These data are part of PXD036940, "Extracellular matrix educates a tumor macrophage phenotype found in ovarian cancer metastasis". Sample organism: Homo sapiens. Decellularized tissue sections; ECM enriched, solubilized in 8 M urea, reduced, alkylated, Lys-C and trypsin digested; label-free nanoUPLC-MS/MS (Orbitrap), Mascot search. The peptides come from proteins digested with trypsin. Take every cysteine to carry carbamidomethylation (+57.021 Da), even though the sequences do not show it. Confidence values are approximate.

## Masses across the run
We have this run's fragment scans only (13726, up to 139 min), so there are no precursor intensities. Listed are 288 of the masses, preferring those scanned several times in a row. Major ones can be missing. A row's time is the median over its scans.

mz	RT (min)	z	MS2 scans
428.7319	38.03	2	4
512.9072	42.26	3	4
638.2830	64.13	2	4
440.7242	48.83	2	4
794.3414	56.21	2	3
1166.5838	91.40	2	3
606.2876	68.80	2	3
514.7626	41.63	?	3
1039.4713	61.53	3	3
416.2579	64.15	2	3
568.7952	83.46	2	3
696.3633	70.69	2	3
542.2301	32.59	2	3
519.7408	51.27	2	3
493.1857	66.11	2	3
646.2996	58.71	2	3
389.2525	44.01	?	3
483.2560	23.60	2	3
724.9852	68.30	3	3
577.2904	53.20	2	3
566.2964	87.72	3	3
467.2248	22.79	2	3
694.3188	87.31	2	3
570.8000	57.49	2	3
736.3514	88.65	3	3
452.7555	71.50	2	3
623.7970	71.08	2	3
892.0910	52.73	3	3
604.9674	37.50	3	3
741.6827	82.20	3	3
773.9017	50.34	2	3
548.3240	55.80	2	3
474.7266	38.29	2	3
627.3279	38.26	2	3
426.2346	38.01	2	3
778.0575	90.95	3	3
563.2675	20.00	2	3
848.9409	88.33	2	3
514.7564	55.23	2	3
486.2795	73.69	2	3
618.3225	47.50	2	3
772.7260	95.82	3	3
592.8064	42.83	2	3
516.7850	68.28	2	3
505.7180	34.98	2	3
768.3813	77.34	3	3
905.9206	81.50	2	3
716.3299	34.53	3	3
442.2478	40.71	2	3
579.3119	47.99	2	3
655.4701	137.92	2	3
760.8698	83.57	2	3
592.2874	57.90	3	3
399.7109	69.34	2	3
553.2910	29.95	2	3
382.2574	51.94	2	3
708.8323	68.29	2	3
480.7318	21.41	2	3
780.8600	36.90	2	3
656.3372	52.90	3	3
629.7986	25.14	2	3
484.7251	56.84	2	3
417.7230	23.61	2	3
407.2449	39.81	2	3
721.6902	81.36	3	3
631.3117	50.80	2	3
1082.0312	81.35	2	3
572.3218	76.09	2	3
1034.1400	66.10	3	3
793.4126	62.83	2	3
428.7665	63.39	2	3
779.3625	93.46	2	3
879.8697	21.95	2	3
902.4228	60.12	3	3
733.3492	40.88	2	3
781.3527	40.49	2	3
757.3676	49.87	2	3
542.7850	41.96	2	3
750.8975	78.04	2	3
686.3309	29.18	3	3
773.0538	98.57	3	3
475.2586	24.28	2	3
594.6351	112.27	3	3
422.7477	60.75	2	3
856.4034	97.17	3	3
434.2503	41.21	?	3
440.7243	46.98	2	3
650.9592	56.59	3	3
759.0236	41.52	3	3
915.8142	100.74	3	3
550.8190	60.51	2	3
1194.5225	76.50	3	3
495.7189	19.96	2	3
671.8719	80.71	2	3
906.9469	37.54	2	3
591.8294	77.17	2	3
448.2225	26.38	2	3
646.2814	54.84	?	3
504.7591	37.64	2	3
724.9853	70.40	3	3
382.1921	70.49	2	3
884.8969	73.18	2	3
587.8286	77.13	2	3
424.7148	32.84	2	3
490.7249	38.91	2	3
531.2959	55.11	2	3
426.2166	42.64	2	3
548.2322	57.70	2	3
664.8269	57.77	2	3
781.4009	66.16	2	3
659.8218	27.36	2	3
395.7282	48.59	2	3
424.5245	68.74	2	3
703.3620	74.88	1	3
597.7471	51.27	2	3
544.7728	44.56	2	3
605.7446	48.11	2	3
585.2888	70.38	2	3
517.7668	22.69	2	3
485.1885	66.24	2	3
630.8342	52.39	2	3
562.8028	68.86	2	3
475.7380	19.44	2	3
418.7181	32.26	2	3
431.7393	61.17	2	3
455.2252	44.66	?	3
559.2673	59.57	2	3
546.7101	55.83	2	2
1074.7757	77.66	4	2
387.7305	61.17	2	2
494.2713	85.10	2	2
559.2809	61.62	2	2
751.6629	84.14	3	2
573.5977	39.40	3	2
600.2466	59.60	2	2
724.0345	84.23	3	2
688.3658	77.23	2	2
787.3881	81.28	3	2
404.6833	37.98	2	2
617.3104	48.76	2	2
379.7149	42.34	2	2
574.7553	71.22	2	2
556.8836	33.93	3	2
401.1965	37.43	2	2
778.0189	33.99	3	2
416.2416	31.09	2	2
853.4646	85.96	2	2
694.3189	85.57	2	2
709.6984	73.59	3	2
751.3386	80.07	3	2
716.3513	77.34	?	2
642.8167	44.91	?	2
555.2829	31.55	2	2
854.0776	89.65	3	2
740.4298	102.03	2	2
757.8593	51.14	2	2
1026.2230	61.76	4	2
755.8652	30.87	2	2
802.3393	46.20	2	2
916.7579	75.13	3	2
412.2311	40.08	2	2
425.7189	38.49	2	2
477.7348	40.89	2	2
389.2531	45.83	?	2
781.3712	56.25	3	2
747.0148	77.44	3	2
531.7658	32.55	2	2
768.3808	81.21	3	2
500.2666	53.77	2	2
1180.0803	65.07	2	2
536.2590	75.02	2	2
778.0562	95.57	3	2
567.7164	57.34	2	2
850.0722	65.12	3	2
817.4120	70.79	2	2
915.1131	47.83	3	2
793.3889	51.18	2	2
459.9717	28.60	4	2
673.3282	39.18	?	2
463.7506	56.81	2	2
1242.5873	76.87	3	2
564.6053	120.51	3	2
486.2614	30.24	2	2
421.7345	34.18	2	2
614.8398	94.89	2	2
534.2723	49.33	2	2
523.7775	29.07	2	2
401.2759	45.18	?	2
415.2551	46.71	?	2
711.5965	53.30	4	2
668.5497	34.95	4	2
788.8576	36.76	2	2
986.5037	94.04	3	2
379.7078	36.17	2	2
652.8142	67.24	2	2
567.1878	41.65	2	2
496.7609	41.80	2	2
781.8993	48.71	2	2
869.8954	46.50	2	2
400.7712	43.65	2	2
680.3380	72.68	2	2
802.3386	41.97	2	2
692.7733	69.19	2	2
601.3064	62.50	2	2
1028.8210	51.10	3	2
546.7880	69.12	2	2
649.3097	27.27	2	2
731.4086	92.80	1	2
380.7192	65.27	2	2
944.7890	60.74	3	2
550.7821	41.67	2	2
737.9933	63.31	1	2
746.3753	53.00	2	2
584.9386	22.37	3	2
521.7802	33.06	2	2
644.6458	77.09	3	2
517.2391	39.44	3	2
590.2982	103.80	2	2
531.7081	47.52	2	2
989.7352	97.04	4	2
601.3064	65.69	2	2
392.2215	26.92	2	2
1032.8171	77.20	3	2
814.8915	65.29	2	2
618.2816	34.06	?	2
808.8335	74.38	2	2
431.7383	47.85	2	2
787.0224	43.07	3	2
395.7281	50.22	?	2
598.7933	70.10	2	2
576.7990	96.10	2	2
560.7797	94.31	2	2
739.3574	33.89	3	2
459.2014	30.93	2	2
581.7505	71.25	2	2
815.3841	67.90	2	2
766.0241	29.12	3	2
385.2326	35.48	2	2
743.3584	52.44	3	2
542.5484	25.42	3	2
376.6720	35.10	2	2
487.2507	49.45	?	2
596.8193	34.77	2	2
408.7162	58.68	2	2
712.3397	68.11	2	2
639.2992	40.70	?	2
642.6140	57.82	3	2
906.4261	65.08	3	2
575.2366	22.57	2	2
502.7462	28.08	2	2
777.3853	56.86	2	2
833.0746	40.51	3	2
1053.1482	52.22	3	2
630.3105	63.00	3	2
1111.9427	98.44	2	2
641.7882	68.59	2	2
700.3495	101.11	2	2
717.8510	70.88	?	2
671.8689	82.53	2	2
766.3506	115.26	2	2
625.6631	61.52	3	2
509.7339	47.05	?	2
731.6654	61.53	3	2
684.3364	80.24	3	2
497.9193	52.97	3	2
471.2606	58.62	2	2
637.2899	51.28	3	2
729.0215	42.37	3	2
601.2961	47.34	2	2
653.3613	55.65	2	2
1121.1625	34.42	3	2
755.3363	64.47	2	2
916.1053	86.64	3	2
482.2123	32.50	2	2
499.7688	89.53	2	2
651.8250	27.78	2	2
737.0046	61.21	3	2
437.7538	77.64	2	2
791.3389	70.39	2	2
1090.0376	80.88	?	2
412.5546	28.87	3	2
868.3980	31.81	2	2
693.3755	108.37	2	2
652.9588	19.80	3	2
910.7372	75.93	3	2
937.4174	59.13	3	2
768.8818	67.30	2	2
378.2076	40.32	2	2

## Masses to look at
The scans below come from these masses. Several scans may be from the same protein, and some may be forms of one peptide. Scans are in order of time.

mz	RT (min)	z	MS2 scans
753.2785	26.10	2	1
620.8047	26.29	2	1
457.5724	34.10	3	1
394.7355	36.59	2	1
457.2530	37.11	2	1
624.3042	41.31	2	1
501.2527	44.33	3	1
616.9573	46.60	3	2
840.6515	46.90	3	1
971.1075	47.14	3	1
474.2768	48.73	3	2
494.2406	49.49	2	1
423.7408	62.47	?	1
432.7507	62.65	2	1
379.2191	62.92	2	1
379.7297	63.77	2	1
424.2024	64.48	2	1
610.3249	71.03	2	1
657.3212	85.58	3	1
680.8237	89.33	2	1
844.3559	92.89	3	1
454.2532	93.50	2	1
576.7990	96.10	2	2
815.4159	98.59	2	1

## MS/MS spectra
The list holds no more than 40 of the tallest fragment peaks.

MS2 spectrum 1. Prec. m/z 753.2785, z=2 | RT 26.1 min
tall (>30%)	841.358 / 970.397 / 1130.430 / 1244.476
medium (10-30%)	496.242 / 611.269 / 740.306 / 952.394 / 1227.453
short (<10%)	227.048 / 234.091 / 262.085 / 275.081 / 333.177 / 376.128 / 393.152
Peak labels: y3 +GEK 333.177 | y4 +Y 496.242 | y5 +D 611.269 | y6 +E 740.306 | y7 +T 841.358 | y8 +E 970.397 | y9 +C 1130.430 | y10 +N 1244.476 | b2 +TC 262.085 | b3 +N 376.128 | y8-H2O 952.394 | y10-NH3 1227.453 | a2 234.091 | internal-CN 275.081
Assignment: TCNCETEDYGEK
ID confidence: 0.99
Protein: Heterogeneous nuclear ribonucleoprotein U (HNRNPU, Q00839)

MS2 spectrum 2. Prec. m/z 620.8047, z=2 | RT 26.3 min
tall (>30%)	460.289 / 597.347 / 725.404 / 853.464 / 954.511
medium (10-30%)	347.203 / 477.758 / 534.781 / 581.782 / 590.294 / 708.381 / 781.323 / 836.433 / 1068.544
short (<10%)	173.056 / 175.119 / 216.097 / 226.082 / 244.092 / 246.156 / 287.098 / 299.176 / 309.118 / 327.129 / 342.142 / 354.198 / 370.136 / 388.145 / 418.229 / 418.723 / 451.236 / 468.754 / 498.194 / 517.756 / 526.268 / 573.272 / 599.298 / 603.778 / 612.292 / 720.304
Peak labels: y1 +R 175.119 | y2 +A 246.156 | y3 +T 347.203 | y4 +I 460.289 | y5 +H 597.347 | y5^2+ 299.176 | y6 +Q 725.404 | y7 +Q 853.464 | y8 +T 954.511 | y8^2+ 477.758 | y9 +N 1068.544 | y9^2+ 534.781 | b1 +[+43.0058]-E 173.056 | b2 +N 287.098 | b3 +T 388.145 | b6 +QQH 781.323 | y6-NH3 708.381 | y6-H2O^2+ 354.198 | y7-NH3 836.433 | y7-H2O^2+ 418.229 | y7-NH3^2+ 418.723 | y8-H2O^2+ 468.754 | y9-NH3^2+ 526.268 | b3-H2O 370.136 | b4-H2O 498.194 | prec-NH3^2+ 612.292 | internal-NT 216.097
Assignment: [+43.0058]-ENTQQHITAR
ID confidence: 0.90
Protein: Cathepsin G (CTSG, P08311)

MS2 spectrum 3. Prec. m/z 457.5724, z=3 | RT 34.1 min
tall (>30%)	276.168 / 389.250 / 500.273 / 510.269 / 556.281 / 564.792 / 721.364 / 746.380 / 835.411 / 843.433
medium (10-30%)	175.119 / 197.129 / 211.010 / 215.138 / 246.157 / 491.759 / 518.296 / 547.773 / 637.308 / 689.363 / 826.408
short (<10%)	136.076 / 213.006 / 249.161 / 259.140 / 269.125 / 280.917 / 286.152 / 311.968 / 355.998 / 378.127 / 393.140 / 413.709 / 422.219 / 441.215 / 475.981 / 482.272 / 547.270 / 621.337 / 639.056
Peak labels: y1 +R 175.119 | y2 +T 276.168 | y3 +I 389.250 | y4 +E 518.296 | y6 +GN 689.363 | y7 +G 746.380 | y8 +P 843.433 | y8^2+ 422.219 | y9^2+ +R 500.273 | y10^2+ +E 564.792 | y11^2+ +L 621.337 | y2-NH3 259.140 | y8-NH3 826.408 | y8-NH3^2+ 413.709 | y9-NH3^2+ 491.759 | y10-NH3^2+ 556.281 | b4-H2O 510.269 | b7-H2O 721.364 | b8-H2O 835.411 | a2 215.138 | internal-ER 286.152
Assignment: ELERPGGNEITR
ID confidence: 0.99
Protein: Fibrinogen alpha chain (FGA, P02671)

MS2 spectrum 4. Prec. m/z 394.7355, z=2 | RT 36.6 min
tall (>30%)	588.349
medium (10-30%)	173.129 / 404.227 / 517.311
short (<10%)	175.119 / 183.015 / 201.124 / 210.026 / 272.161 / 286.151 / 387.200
Peak labels: y1 +R 175.119 | y3 +TQ 404.227 | y4 +L 517.311 | y5 +A 588.349 | b2 +VT 201.124 | b3 +A 272.161 | y2-NH3 286.151 | y3-NH3 387.200 | a2 173.129
Assignment: VTALTQR
ID confidence: 0.99
Protein: Isoform 2 of Transmembrane emp24 domain-containing protein 3 (TMED3, Q9Y3Q3-2)

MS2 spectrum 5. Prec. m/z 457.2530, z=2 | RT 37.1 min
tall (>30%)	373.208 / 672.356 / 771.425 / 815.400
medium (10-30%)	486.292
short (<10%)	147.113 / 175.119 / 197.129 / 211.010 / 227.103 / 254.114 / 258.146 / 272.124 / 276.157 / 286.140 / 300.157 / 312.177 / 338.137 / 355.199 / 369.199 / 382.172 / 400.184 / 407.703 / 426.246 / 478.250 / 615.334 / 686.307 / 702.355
Peak labels: y1 +K 147.113 | y2 +E 276.157 | y3 +P 373.208 | y4 +L 486.292 | y5 +E 615.334 | y6 +G 672.356 | y7 +V 771.425 | y2-H2O 258.146 | y3-H2O 355.199 | internal-PE 227.103 | internal-VGE 286.140 | internal-GEL 300.157
Assignment: AAVGELPEK
ID confidence: 0.99
Protein: CD209 antigen (CD209, Q9NNX6) (or a close relative)

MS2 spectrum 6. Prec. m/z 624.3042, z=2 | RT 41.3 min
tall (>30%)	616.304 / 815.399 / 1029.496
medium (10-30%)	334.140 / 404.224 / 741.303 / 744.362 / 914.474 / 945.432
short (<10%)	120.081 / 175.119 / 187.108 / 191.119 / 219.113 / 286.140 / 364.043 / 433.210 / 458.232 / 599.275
Peak labels: y1 +R 175.119 | y3 +QT 404.224 | y5 +PD 616.304 | y6 +Q 744.362 | y7 +A 815.399 | y8 +V 914.474 | y9 +D 1029.496 | b2 +FA 219.113 | b3 +D 334.140 | b4 +V 433.210 | y5-NH3 599.275 | a2 191.119 | internal-ADV 286.140 | imm F 120.081
Assignment: FADVAQPDQTR
ID confidence: 0.99
Protein: rRNA 2'-O-methyltransferase fibrillarin (FBL, P22087)

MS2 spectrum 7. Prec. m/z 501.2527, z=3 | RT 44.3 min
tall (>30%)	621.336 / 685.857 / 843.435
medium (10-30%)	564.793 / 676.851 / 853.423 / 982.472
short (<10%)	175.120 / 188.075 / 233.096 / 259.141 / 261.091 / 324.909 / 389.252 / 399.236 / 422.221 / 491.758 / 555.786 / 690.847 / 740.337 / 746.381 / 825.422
Against scan 3, the neutral mass is about 131.04 Da heavier. Recurring here: scan 3's y1, y3, y7, y8, y8^2+, y10^2+ and y11^2+.
Peak labels: y1 +R 175.120 | y3 +IT 389.252 | y7 746.381 | y8 +P 843.435 | y8^2+ 422.221 | y10^2+ +ER 564.793 | y11^2+ +L 621.336 | y12^2+ +E 685.857 | b2 +ME 261.091 | y2-NH3 259.141 | y8-H2O 825.422 | y9-NH3^2+ 491.758 | y10-H2O^2+ 555.786 | y12-H2O^2+ 676.851 | a2 233.096 | internal-LER 399.236
Assignment: MELERPGGNEITR
ID confidence: 0.99
Protein: Fibrinogen alpha chain (FGA, P02671)

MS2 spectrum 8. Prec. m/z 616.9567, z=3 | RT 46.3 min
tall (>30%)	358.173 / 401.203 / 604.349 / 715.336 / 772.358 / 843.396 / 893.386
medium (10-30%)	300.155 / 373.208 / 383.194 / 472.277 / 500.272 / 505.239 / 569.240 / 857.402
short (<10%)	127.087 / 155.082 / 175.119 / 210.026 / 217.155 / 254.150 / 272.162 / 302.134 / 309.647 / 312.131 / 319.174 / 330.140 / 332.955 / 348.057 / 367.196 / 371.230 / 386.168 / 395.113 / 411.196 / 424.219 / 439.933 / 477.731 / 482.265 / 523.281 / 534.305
Peak labels: y1 +R 175.119 | y3 +SG 319.174 | y5 +GE 505.239 | y6^2+ +P[+15.9949] 309.647 | y7 +P 715.336 | y7^2+ 358.173 | y8 +G 772.358 | y9 +A 843.396 | b2 +GP 155.082 | b6 569.240 | b10 893.386 | a2 127.087
Assignment: GPP[+15.9949]GPM[+15.9949]GPP[+15.9949]GLAGPP[+15.9949]GESGR
ID confidence: 0.35
Next best: GPP[+15.9949]GP[+15.9949]MGPP[+15.9949]GLAGPP[+15.9949]GESGR, 0.20
Protein: Collagen alpha-1(I) chain (COL1A1, P02452), if the peptide is right

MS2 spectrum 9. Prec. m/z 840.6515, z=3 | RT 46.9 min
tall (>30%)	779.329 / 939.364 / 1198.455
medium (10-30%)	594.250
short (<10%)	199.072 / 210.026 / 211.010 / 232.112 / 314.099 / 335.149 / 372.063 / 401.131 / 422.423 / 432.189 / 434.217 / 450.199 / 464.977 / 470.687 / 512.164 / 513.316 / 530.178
Peak labels: y2 +CR 335.149 | y3 +V 434.217 | y4 +C 594.250 | y6 +GQ 779.329 | y7 +C 939.364 | y9 +CV 1198.455 | b3-H2O 314.099 | b4-H2O 401.131 | b5-H2O 530.178
Assignment: EN[+0.9840]SSEICSNNGECVCGQCVCR
ID confidence: 0.80
Next best: ENSSEICSNN[+0.9840]GECVCGQCVCR, 0.05
Protein: Integrin beta-1 (ITGB1, P05556)

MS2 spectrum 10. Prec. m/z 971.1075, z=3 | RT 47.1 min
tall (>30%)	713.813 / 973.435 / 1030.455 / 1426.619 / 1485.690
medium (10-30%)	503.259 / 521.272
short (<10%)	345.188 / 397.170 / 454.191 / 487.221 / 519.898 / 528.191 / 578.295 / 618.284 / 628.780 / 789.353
Peak labels: y3 +P[+15.9949]GR 345.188 | y5 +GT 503.259 | y6 +D 618.284 | y8 +GN 789.353 | y10 +P[+15.9949]A 973.435 | y10^2+ 487.221 | y11 +G 1030.455 | y13^2+ +PE 628.780 | y15 +P[+15.9949]G 1426.619 | y15^2+ 713.813 | b6 521.272 | b7 +G 578.295 | b17 1485.690 | internal-EP[+15.9949]GP 397.170 | internal-P[+15.9949]GPEG 454.191
Assignment: GPP[+15.9949]GPVGPP[+15.9949]GSNGPVGEP[+15.9949]GPEGP[+15.9949]AGNDGTP[+15.9949]GR
ID confidence: 0.35
Protein: Collagen alpha-2(V) chain (COL5A2, P05997), if the peptide is right

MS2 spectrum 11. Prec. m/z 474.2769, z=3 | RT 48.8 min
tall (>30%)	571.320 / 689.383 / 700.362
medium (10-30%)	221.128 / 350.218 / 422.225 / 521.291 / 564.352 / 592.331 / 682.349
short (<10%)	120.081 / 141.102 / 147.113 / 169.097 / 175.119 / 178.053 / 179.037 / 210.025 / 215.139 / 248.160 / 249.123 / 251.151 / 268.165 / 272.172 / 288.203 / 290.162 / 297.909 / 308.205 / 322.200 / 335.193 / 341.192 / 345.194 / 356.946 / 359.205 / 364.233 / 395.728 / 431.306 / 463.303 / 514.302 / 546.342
Peak labels: y1 +K 147.113 | y2 +T 248.160 | y3 +S 335.193 | y4 +S 422.225 | y5 +V 521.291 | y6 +A 592.331 | y7 +P 689.383 | y7^2+ 345.194 | b3 +VLH 350.218 | b4 +L 463.303 | b5 +T 564.352 | b5-H2O 546.342 | b6-H2O^2+ 322.200 | internal-PAV 268.165 | internal-LHL 364.233
Assignment: VLHLTPAPAVSSTK
ID confidence: 0.99
Protein: Perilipin-1 (PLIN1, O60240)

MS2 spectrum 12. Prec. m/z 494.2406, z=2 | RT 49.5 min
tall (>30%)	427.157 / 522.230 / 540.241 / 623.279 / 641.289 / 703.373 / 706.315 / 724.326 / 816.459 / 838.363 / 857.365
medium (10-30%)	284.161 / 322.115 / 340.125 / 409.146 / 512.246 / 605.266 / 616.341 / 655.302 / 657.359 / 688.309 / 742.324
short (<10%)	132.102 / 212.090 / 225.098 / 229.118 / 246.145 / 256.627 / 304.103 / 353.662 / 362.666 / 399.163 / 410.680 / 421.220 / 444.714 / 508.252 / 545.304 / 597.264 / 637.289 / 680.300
Peak labels: y1 +I 132.102 | y2 +N 246.145 | b3 +DSH 340.125 | b4 +S 427.157 | b5 +L 540.241 | b6 +T 641.289 | y2-NH3 229.118 | b3-H2O 322.115 | b4-H2O 409.146 | b5-H2O 522.230 | b6-H2O 623.279 | b7-H2O 724.326 | b7-H2O^2+ 362.666 | b8-H2O 838.363 | a4 399.163 | a5 512.246 | internal-SH 225.098
Assignment: DSHSLTTNI
ID confidence: 0.99
Protein: Fibrinogen alpha chain (FGA, P02671)

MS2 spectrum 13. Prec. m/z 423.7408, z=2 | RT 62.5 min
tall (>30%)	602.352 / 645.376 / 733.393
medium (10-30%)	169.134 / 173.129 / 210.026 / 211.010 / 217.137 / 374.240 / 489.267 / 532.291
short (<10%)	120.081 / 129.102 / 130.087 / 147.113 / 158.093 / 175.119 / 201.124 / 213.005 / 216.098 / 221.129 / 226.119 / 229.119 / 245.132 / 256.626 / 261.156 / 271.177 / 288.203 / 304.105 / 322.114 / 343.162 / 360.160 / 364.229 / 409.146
Peak labels: y1 +K 147.113 | y2 +N 261.156 | y3 +L 374.240 | y4 +D 489.267 | y5 +L 602.352 | y6 +M 733.393 | b2 +LM 245.132 | y1-H2O 129.102 | y1-NH3 130.087 | a2 217.137 | internal-DLN 343.162 | internal-MLD 360.160
Assignment: LMLDLNK
ID confidence: 0.99
Protein: Trifunctional enzyme subunit beta, mitochondrial (HADHB, P55084)

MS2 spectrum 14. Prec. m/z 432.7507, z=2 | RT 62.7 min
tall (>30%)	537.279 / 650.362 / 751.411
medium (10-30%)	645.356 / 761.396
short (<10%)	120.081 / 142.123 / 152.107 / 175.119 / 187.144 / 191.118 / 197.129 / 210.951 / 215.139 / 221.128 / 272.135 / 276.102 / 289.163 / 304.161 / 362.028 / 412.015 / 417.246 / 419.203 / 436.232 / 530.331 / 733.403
Peak labels: y1 +R 175.119 | y2 +N 289.163 | y3 +F 436.232 | y4 +T 537.279 | y5 +L 650.362 | y6 +T 751.411 | b2 +LT 215.139 | y2-NH3 272.135 | y3-NH3 419.203 | y6-H2O 733.403 | b2-H2O 197.129 | a2 187.144 | imm F 120.081
Assignment: LTLTFNR
ID confidence: 0.99
Protein: ATP synthase F(1) complex subunit gamma, mitochondrial (ATP5F1C, P36542)

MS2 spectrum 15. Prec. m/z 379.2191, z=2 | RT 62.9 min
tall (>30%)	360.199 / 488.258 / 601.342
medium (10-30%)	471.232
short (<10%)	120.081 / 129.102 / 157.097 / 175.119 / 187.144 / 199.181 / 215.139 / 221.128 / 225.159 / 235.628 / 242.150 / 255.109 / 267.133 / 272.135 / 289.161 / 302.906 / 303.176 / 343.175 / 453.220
Peak labels: y1 +R 175.119 | y2 +N 289.161 | y3 +A 360.199 | y4 +Q 488.258 | y5 +L 601.342 | b2 +VG 157.097 | y2-NH3 272.135 | y3-NH3 343.175 | y4-NH3 471.232 | a2 129.102 | internal-LQ 242.150
Assignment: VGLQANR
ID confidence: 0.99
Protein: Mitochondrial 2-oxodicarboxylate carrier (SLC25A21, Q9BQT8)

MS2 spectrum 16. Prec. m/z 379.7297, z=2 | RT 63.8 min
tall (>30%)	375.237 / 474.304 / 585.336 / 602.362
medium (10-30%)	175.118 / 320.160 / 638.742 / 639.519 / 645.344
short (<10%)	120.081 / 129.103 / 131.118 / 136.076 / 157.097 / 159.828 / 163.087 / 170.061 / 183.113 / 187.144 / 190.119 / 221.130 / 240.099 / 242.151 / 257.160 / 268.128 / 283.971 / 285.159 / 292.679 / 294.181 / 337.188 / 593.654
Peak labels: y1 +R 175.118 | y3 +SL 375.237 | y4 +V 474.304 | y5 +Q 602.362 | b2 +GV 157.097 | b3 +Q 285.159 | y5-NH3 585.336 | y5-H2O^2+ 292.679 | b3-NH3 268.128 | a2 129.103 | a3 257.160
Assignment: GVQVSLR
ID confidence: 0.95
Protein: BOS complex subunit NOMO1 (NOMO1, Q15155) (or a close relative)

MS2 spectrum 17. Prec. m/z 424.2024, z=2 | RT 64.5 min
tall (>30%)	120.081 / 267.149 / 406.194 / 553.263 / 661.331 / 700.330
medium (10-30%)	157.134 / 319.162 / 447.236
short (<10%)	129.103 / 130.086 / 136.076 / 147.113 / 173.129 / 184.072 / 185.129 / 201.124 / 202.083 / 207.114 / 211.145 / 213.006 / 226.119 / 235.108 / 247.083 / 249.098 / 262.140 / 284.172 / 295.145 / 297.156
Peak labels: y1 +K 147.113 | y2 +D 262.140 | y3 +G 319.162 | y4 +S 406.194 | y5 +F 553.263 | y6 +F 700.330 | b2 +FF 295.145 | y1-H2O 129.103 | y1-NH3 130.086 | a2 267.149 | internal-FS-CO 207.114 | internal-FS 235.108 | imm F 120.081
Assignment: FFFSGDK
ID confidence: 0.99
Protein: Vitronectin (VTN, P04004)

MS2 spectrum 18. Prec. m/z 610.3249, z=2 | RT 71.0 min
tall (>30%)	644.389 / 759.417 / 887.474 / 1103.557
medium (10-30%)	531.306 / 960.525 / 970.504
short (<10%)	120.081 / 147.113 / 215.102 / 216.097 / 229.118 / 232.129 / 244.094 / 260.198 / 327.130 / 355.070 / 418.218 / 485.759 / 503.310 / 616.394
Peak labels: y2 +NV 232.129 | b3 +RNF 418.218 | b4 +I 531.306 | b5 +L 644.389 | b6 +D 759.417 | b7 +Q 887.474 | y2-NH3 215.102 | b8-H2O 970.504 | b8-H2O^2+ 485.759 | a4 503.310 | a5 616.394 | internal-TN 216.097 | internal-LD 229.118 | internal-DQ 244.094 | imm F 120.081
Assignment: RNFILDQTNV
ID confidence: 0.99
Protein: Heterogeneous nuclear ribonucleoprotein U (HNRNPU, Q00839)

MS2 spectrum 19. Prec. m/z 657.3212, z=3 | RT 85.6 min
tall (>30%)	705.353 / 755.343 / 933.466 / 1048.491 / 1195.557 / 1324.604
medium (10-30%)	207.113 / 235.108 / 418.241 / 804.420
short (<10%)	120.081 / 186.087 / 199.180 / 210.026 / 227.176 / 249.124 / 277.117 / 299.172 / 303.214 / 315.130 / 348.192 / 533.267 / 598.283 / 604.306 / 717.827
Peak labels: y2 +RK 303.214 | y3 +D 418.241 | y4 +D 533.267 | y5 +A 604.306 | y6 +T 705.353 | y7 +V 804.420 | y8 +E 933.466 | y9 +D 1048.491 | y10 +F 1195.557 | y10^2+ 598.283 | y11 +E 1324.604 | y13^2+ +GQ 755.343 | b2 +SF 235.108 | b3 +I 348.192 | y12-H2O^2+ 717.827 | a2 207.113 | internal-GQ 186.087 | internal-IL-CO 199.180 | internal-IL 227.176 | internal-EF-CO 249.124 | internal-EF 277.117 | internal-LGQ 299.172 | internal-GQE 315.130 | imm F 120.081
Assignment: SFILGQEFDEVTADDRK
ID confidence: 0.99
Protein: Fatty acid-binding protein, adipocyte (FABP4, P15090)

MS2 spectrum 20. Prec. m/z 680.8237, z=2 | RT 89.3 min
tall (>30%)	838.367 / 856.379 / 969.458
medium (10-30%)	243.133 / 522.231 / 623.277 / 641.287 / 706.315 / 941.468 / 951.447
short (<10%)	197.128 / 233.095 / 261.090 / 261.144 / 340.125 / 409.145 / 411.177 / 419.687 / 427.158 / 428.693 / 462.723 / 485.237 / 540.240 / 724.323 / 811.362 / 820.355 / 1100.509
Compared with scan 12, the neutral mass is about 373.17 Da heavier. The peaks in common include that scan's b3, b4, b5 and b6.
Peak labels: y2 +EI 261.144 | b3 +DSH 340.125 | b4 +S 427.158 | b5 +L 540.240 | b6 +T 641.287 | b8 +TN 856.379 | b8^2+ 428.693 | b9 +I 969.458 | b9^2+ 485.237 | b10 +M 1100.509 | y2-H2O 243.133 | b4-H2O 409.145 | b5-H2O 522.231 | b6-H2O 623.277 | b7-H2O 724.323 | b8-H2O 838.367 | b8-H2O^2+ 419.687 | b9-H2O 951.447 | a9 941.468 | internal-ME-CO 233.095 | internal-ME 261.090
Assignment: DSHSLTTNIMEI
ID confidence: 0.99
Protein: Fibrinogen alpha chain (FGA, P02671)

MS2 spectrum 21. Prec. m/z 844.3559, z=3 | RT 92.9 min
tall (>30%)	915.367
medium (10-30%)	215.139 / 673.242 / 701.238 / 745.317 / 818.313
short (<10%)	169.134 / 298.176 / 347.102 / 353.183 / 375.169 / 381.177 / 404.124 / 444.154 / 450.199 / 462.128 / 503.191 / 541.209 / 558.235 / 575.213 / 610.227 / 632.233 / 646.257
Peak labels: y2 +PV 215.139 | y3 +C 375.169 | y7 818.313 | y8 +P 915.367 | b6 745.317 | internal-PVT 298.176 | internal-DCA 347.102 | internal-TPPG 353.183 | internal-PPGE 381.177 | internal-CQD 404.124 | internal-CADP 444.154 | internal-DCAD 462.128 | internal-CQDV 503.191 | internal-PPGEC 541.209 | internal-PPGECC 701.238
Assignment: IECQDVLDCADPVTPPGECCPV
ID confidence: 0.90
Protein: Collagen alpha-2(V) chain (COL5A2, P05997)

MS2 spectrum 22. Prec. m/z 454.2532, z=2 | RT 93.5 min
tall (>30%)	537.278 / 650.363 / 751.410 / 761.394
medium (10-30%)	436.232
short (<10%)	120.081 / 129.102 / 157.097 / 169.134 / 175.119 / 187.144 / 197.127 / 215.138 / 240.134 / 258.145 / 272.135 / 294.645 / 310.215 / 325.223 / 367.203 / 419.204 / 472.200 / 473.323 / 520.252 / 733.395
Against scan 14, the neutral mass is about 43.00 Da heavier. The peaks in common include scan 14's y1, y3, y4, y5 and y6. Moved by the same mass: that scan's b2 to 258.145.
Peak labels: y1 +R 175.119 | y3 +FN 436.232 | y4 +T 537.278 | y5 +L 650.363 | y6 +T 751.410 | b1 +[+43.0058]-L 157.097 | b2 +T 258.145 | b6 733.395 | y2-NH3 272.135 | y3-NH3 419.204 | y4-NH3 520.252 | y6-H2O^2+ 367.203 | b2-H2O 240.134 | a1 129.102 | internal-TL-CO 187.144 | internal-TL-H2O 197.127 | internal-TL 215.138 | imm F 120.081
Assignment: [+43.0058]-LTLTFNR
ID confidence: 0.90
Protein: ATP synthase F(1) complex subunit gamma, mitochondrial (ATP5F1C, P36542)

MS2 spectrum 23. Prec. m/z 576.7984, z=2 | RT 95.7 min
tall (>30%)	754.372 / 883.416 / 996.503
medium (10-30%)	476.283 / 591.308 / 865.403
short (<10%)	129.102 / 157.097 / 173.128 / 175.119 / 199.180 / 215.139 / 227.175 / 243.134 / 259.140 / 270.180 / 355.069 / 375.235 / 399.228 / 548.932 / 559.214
Peak labels: y1 +R 175.119 | y3 +VT 375.235 | y4 +T 476.283 | y5 +D 591.308 | y6 +Y 754.372 | y7 +E 883.416 | y8 +L 996.503 | b1 +[+43.0058]-L 157.097 | b2 +L 270.180 | b3 +E 399.228 | y2-NH3 259.140 | y7-H2O 865.403 | a1 129.102 | internal-LE-CO 215.139 | internal-LE 243.134
Assignment: [+43.0058]-LLEYDTVTR
ID confidence: 0.85
Protein: Adipocyte plasma membrane-associated protein (APMAP, Q9HDC9)

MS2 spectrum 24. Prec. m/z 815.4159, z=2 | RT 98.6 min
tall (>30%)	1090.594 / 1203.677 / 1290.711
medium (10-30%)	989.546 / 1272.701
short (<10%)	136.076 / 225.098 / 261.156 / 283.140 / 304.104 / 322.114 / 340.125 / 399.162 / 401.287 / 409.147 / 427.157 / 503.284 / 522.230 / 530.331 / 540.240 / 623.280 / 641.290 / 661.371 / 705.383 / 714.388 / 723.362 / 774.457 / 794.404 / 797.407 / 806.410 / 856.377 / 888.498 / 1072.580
Compared with scan 20, the neutral mass is about 269.18 Da heavier. The peaks in common include scan 20's b3, b4, b5, b6 and b8. Moved by the same mass: scan 20's y2 to 530.331 (y4 here).
Peak labels: y3 +ILR 401.287 | y4 +E 530.331 | y5 +M 661.371 | y6 +I 774.457 | y7 +N 888.498 | y8 +T 989.546 | y9 +T 1090.594 | y10 +L 1203.677 | y11 +S 1290.711 | y12^2+ +H 714.388 | b3 +DSH 340.125 | b4 +S 427.157 | b5 +L 540.240 | b6 +T 641.290 | b8 +TN 856.377 | y9-H2O 1072.580 | y11-H2O 1272.701 | y12-H2O^2+ 705.383 | b3-H2O 322.114 | b4-H2O 409.147 | b5-H2O 522.230 | b6-H2O 623.280 | a4 399.162 | prec-H2O^2+ 806.410 | internal-SH 225.098
Assignment: DSHSLTTNIMEILR
ID confidence: 0.99
Protein: Fibrinogen alpha chain (FGA, P02671)

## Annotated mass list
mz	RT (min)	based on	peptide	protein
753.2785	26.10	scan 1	TCNCETEDYGEK	HNRNPU
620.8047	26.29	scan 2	[+43.0058]-ENTQQHITAR	CTSG
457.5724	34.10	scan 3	ELERPGGNEITR	FGA
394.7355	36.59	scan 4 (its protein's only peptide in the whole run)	VTALTQR	TMED3 (rests on one peptide)
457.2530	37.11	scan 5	AAVGELPEK	CD209 (or a close relative)
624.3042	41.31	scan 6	FADVAQPDQTR	FBL
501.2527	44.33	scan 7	MELERPGGNEITR	FGA
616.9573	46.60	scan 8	GPP[+15.9949]GPM[+15.9949]GPP[+15.9949]GLAGPP[+15.9949]GESGR (only a guess)	COL1A1, if the peptide is right
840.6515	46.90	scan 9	EN[+0.9840]SSEICSNNGECVCGQCVCR (uncertain)	ITGB1
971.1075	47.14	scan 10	GPP[+15.9949]GPVGPP[+15.9949]GSNGPVGEP[+15.9949]GPEGP[+15.9949]AGNDGTP[+15.9949]GR (only a guess)	COL5A2, if the peptide is right
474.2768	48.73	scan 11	VLHLTPAPAVSSTK	PLIN1
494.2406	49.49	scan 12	DSHSLTTNI	FGA
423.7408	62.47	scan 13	LMLDLNK	HADHB
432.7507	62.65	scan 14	LTLTFNR	ATP5F1C
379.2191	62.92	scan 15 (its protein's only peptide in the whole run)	VGLQANR	SLC25A21 (rests on one peptide)
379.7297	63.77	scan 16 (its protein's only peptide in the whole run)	GVQVSLR	NOMO1 (or a close relative) (rests on one peptide)
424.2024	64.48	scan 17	FFFSGDK	VTN
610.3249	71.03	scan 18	RNFILDQTNV	HNRNPU
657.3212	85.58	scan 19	SFILGQEFDEVTADDRK	FABP4
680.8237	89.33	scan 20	DSHSLTTNIMEI	FGA
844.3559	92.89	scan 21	IECQDVLDCADPVTPPGECCPV	COL5A2
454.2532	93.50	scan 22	[+43.0058]-LTLTFNR	ATP5F1C
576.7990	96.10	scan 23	[+43.0058]-LLEYDTVTR	APMAP
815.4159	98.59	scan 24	DSHSLTTNIMEILR	FGA

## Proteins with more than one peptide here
- Scans 1 and 18: 2 peptides of Heterogeneous nuclear ribonucleoprotein U (HNRNPU, Q00839). These scans cover residues 388-399 and 575-584 of its 825 residues.
- Scans 3, 7, 12, 20 and 24: 5 peptides of Fibrinogen alpha chain (FGA, P02671). These scans cover residues 101-114 and 259-271 of its 866 residues.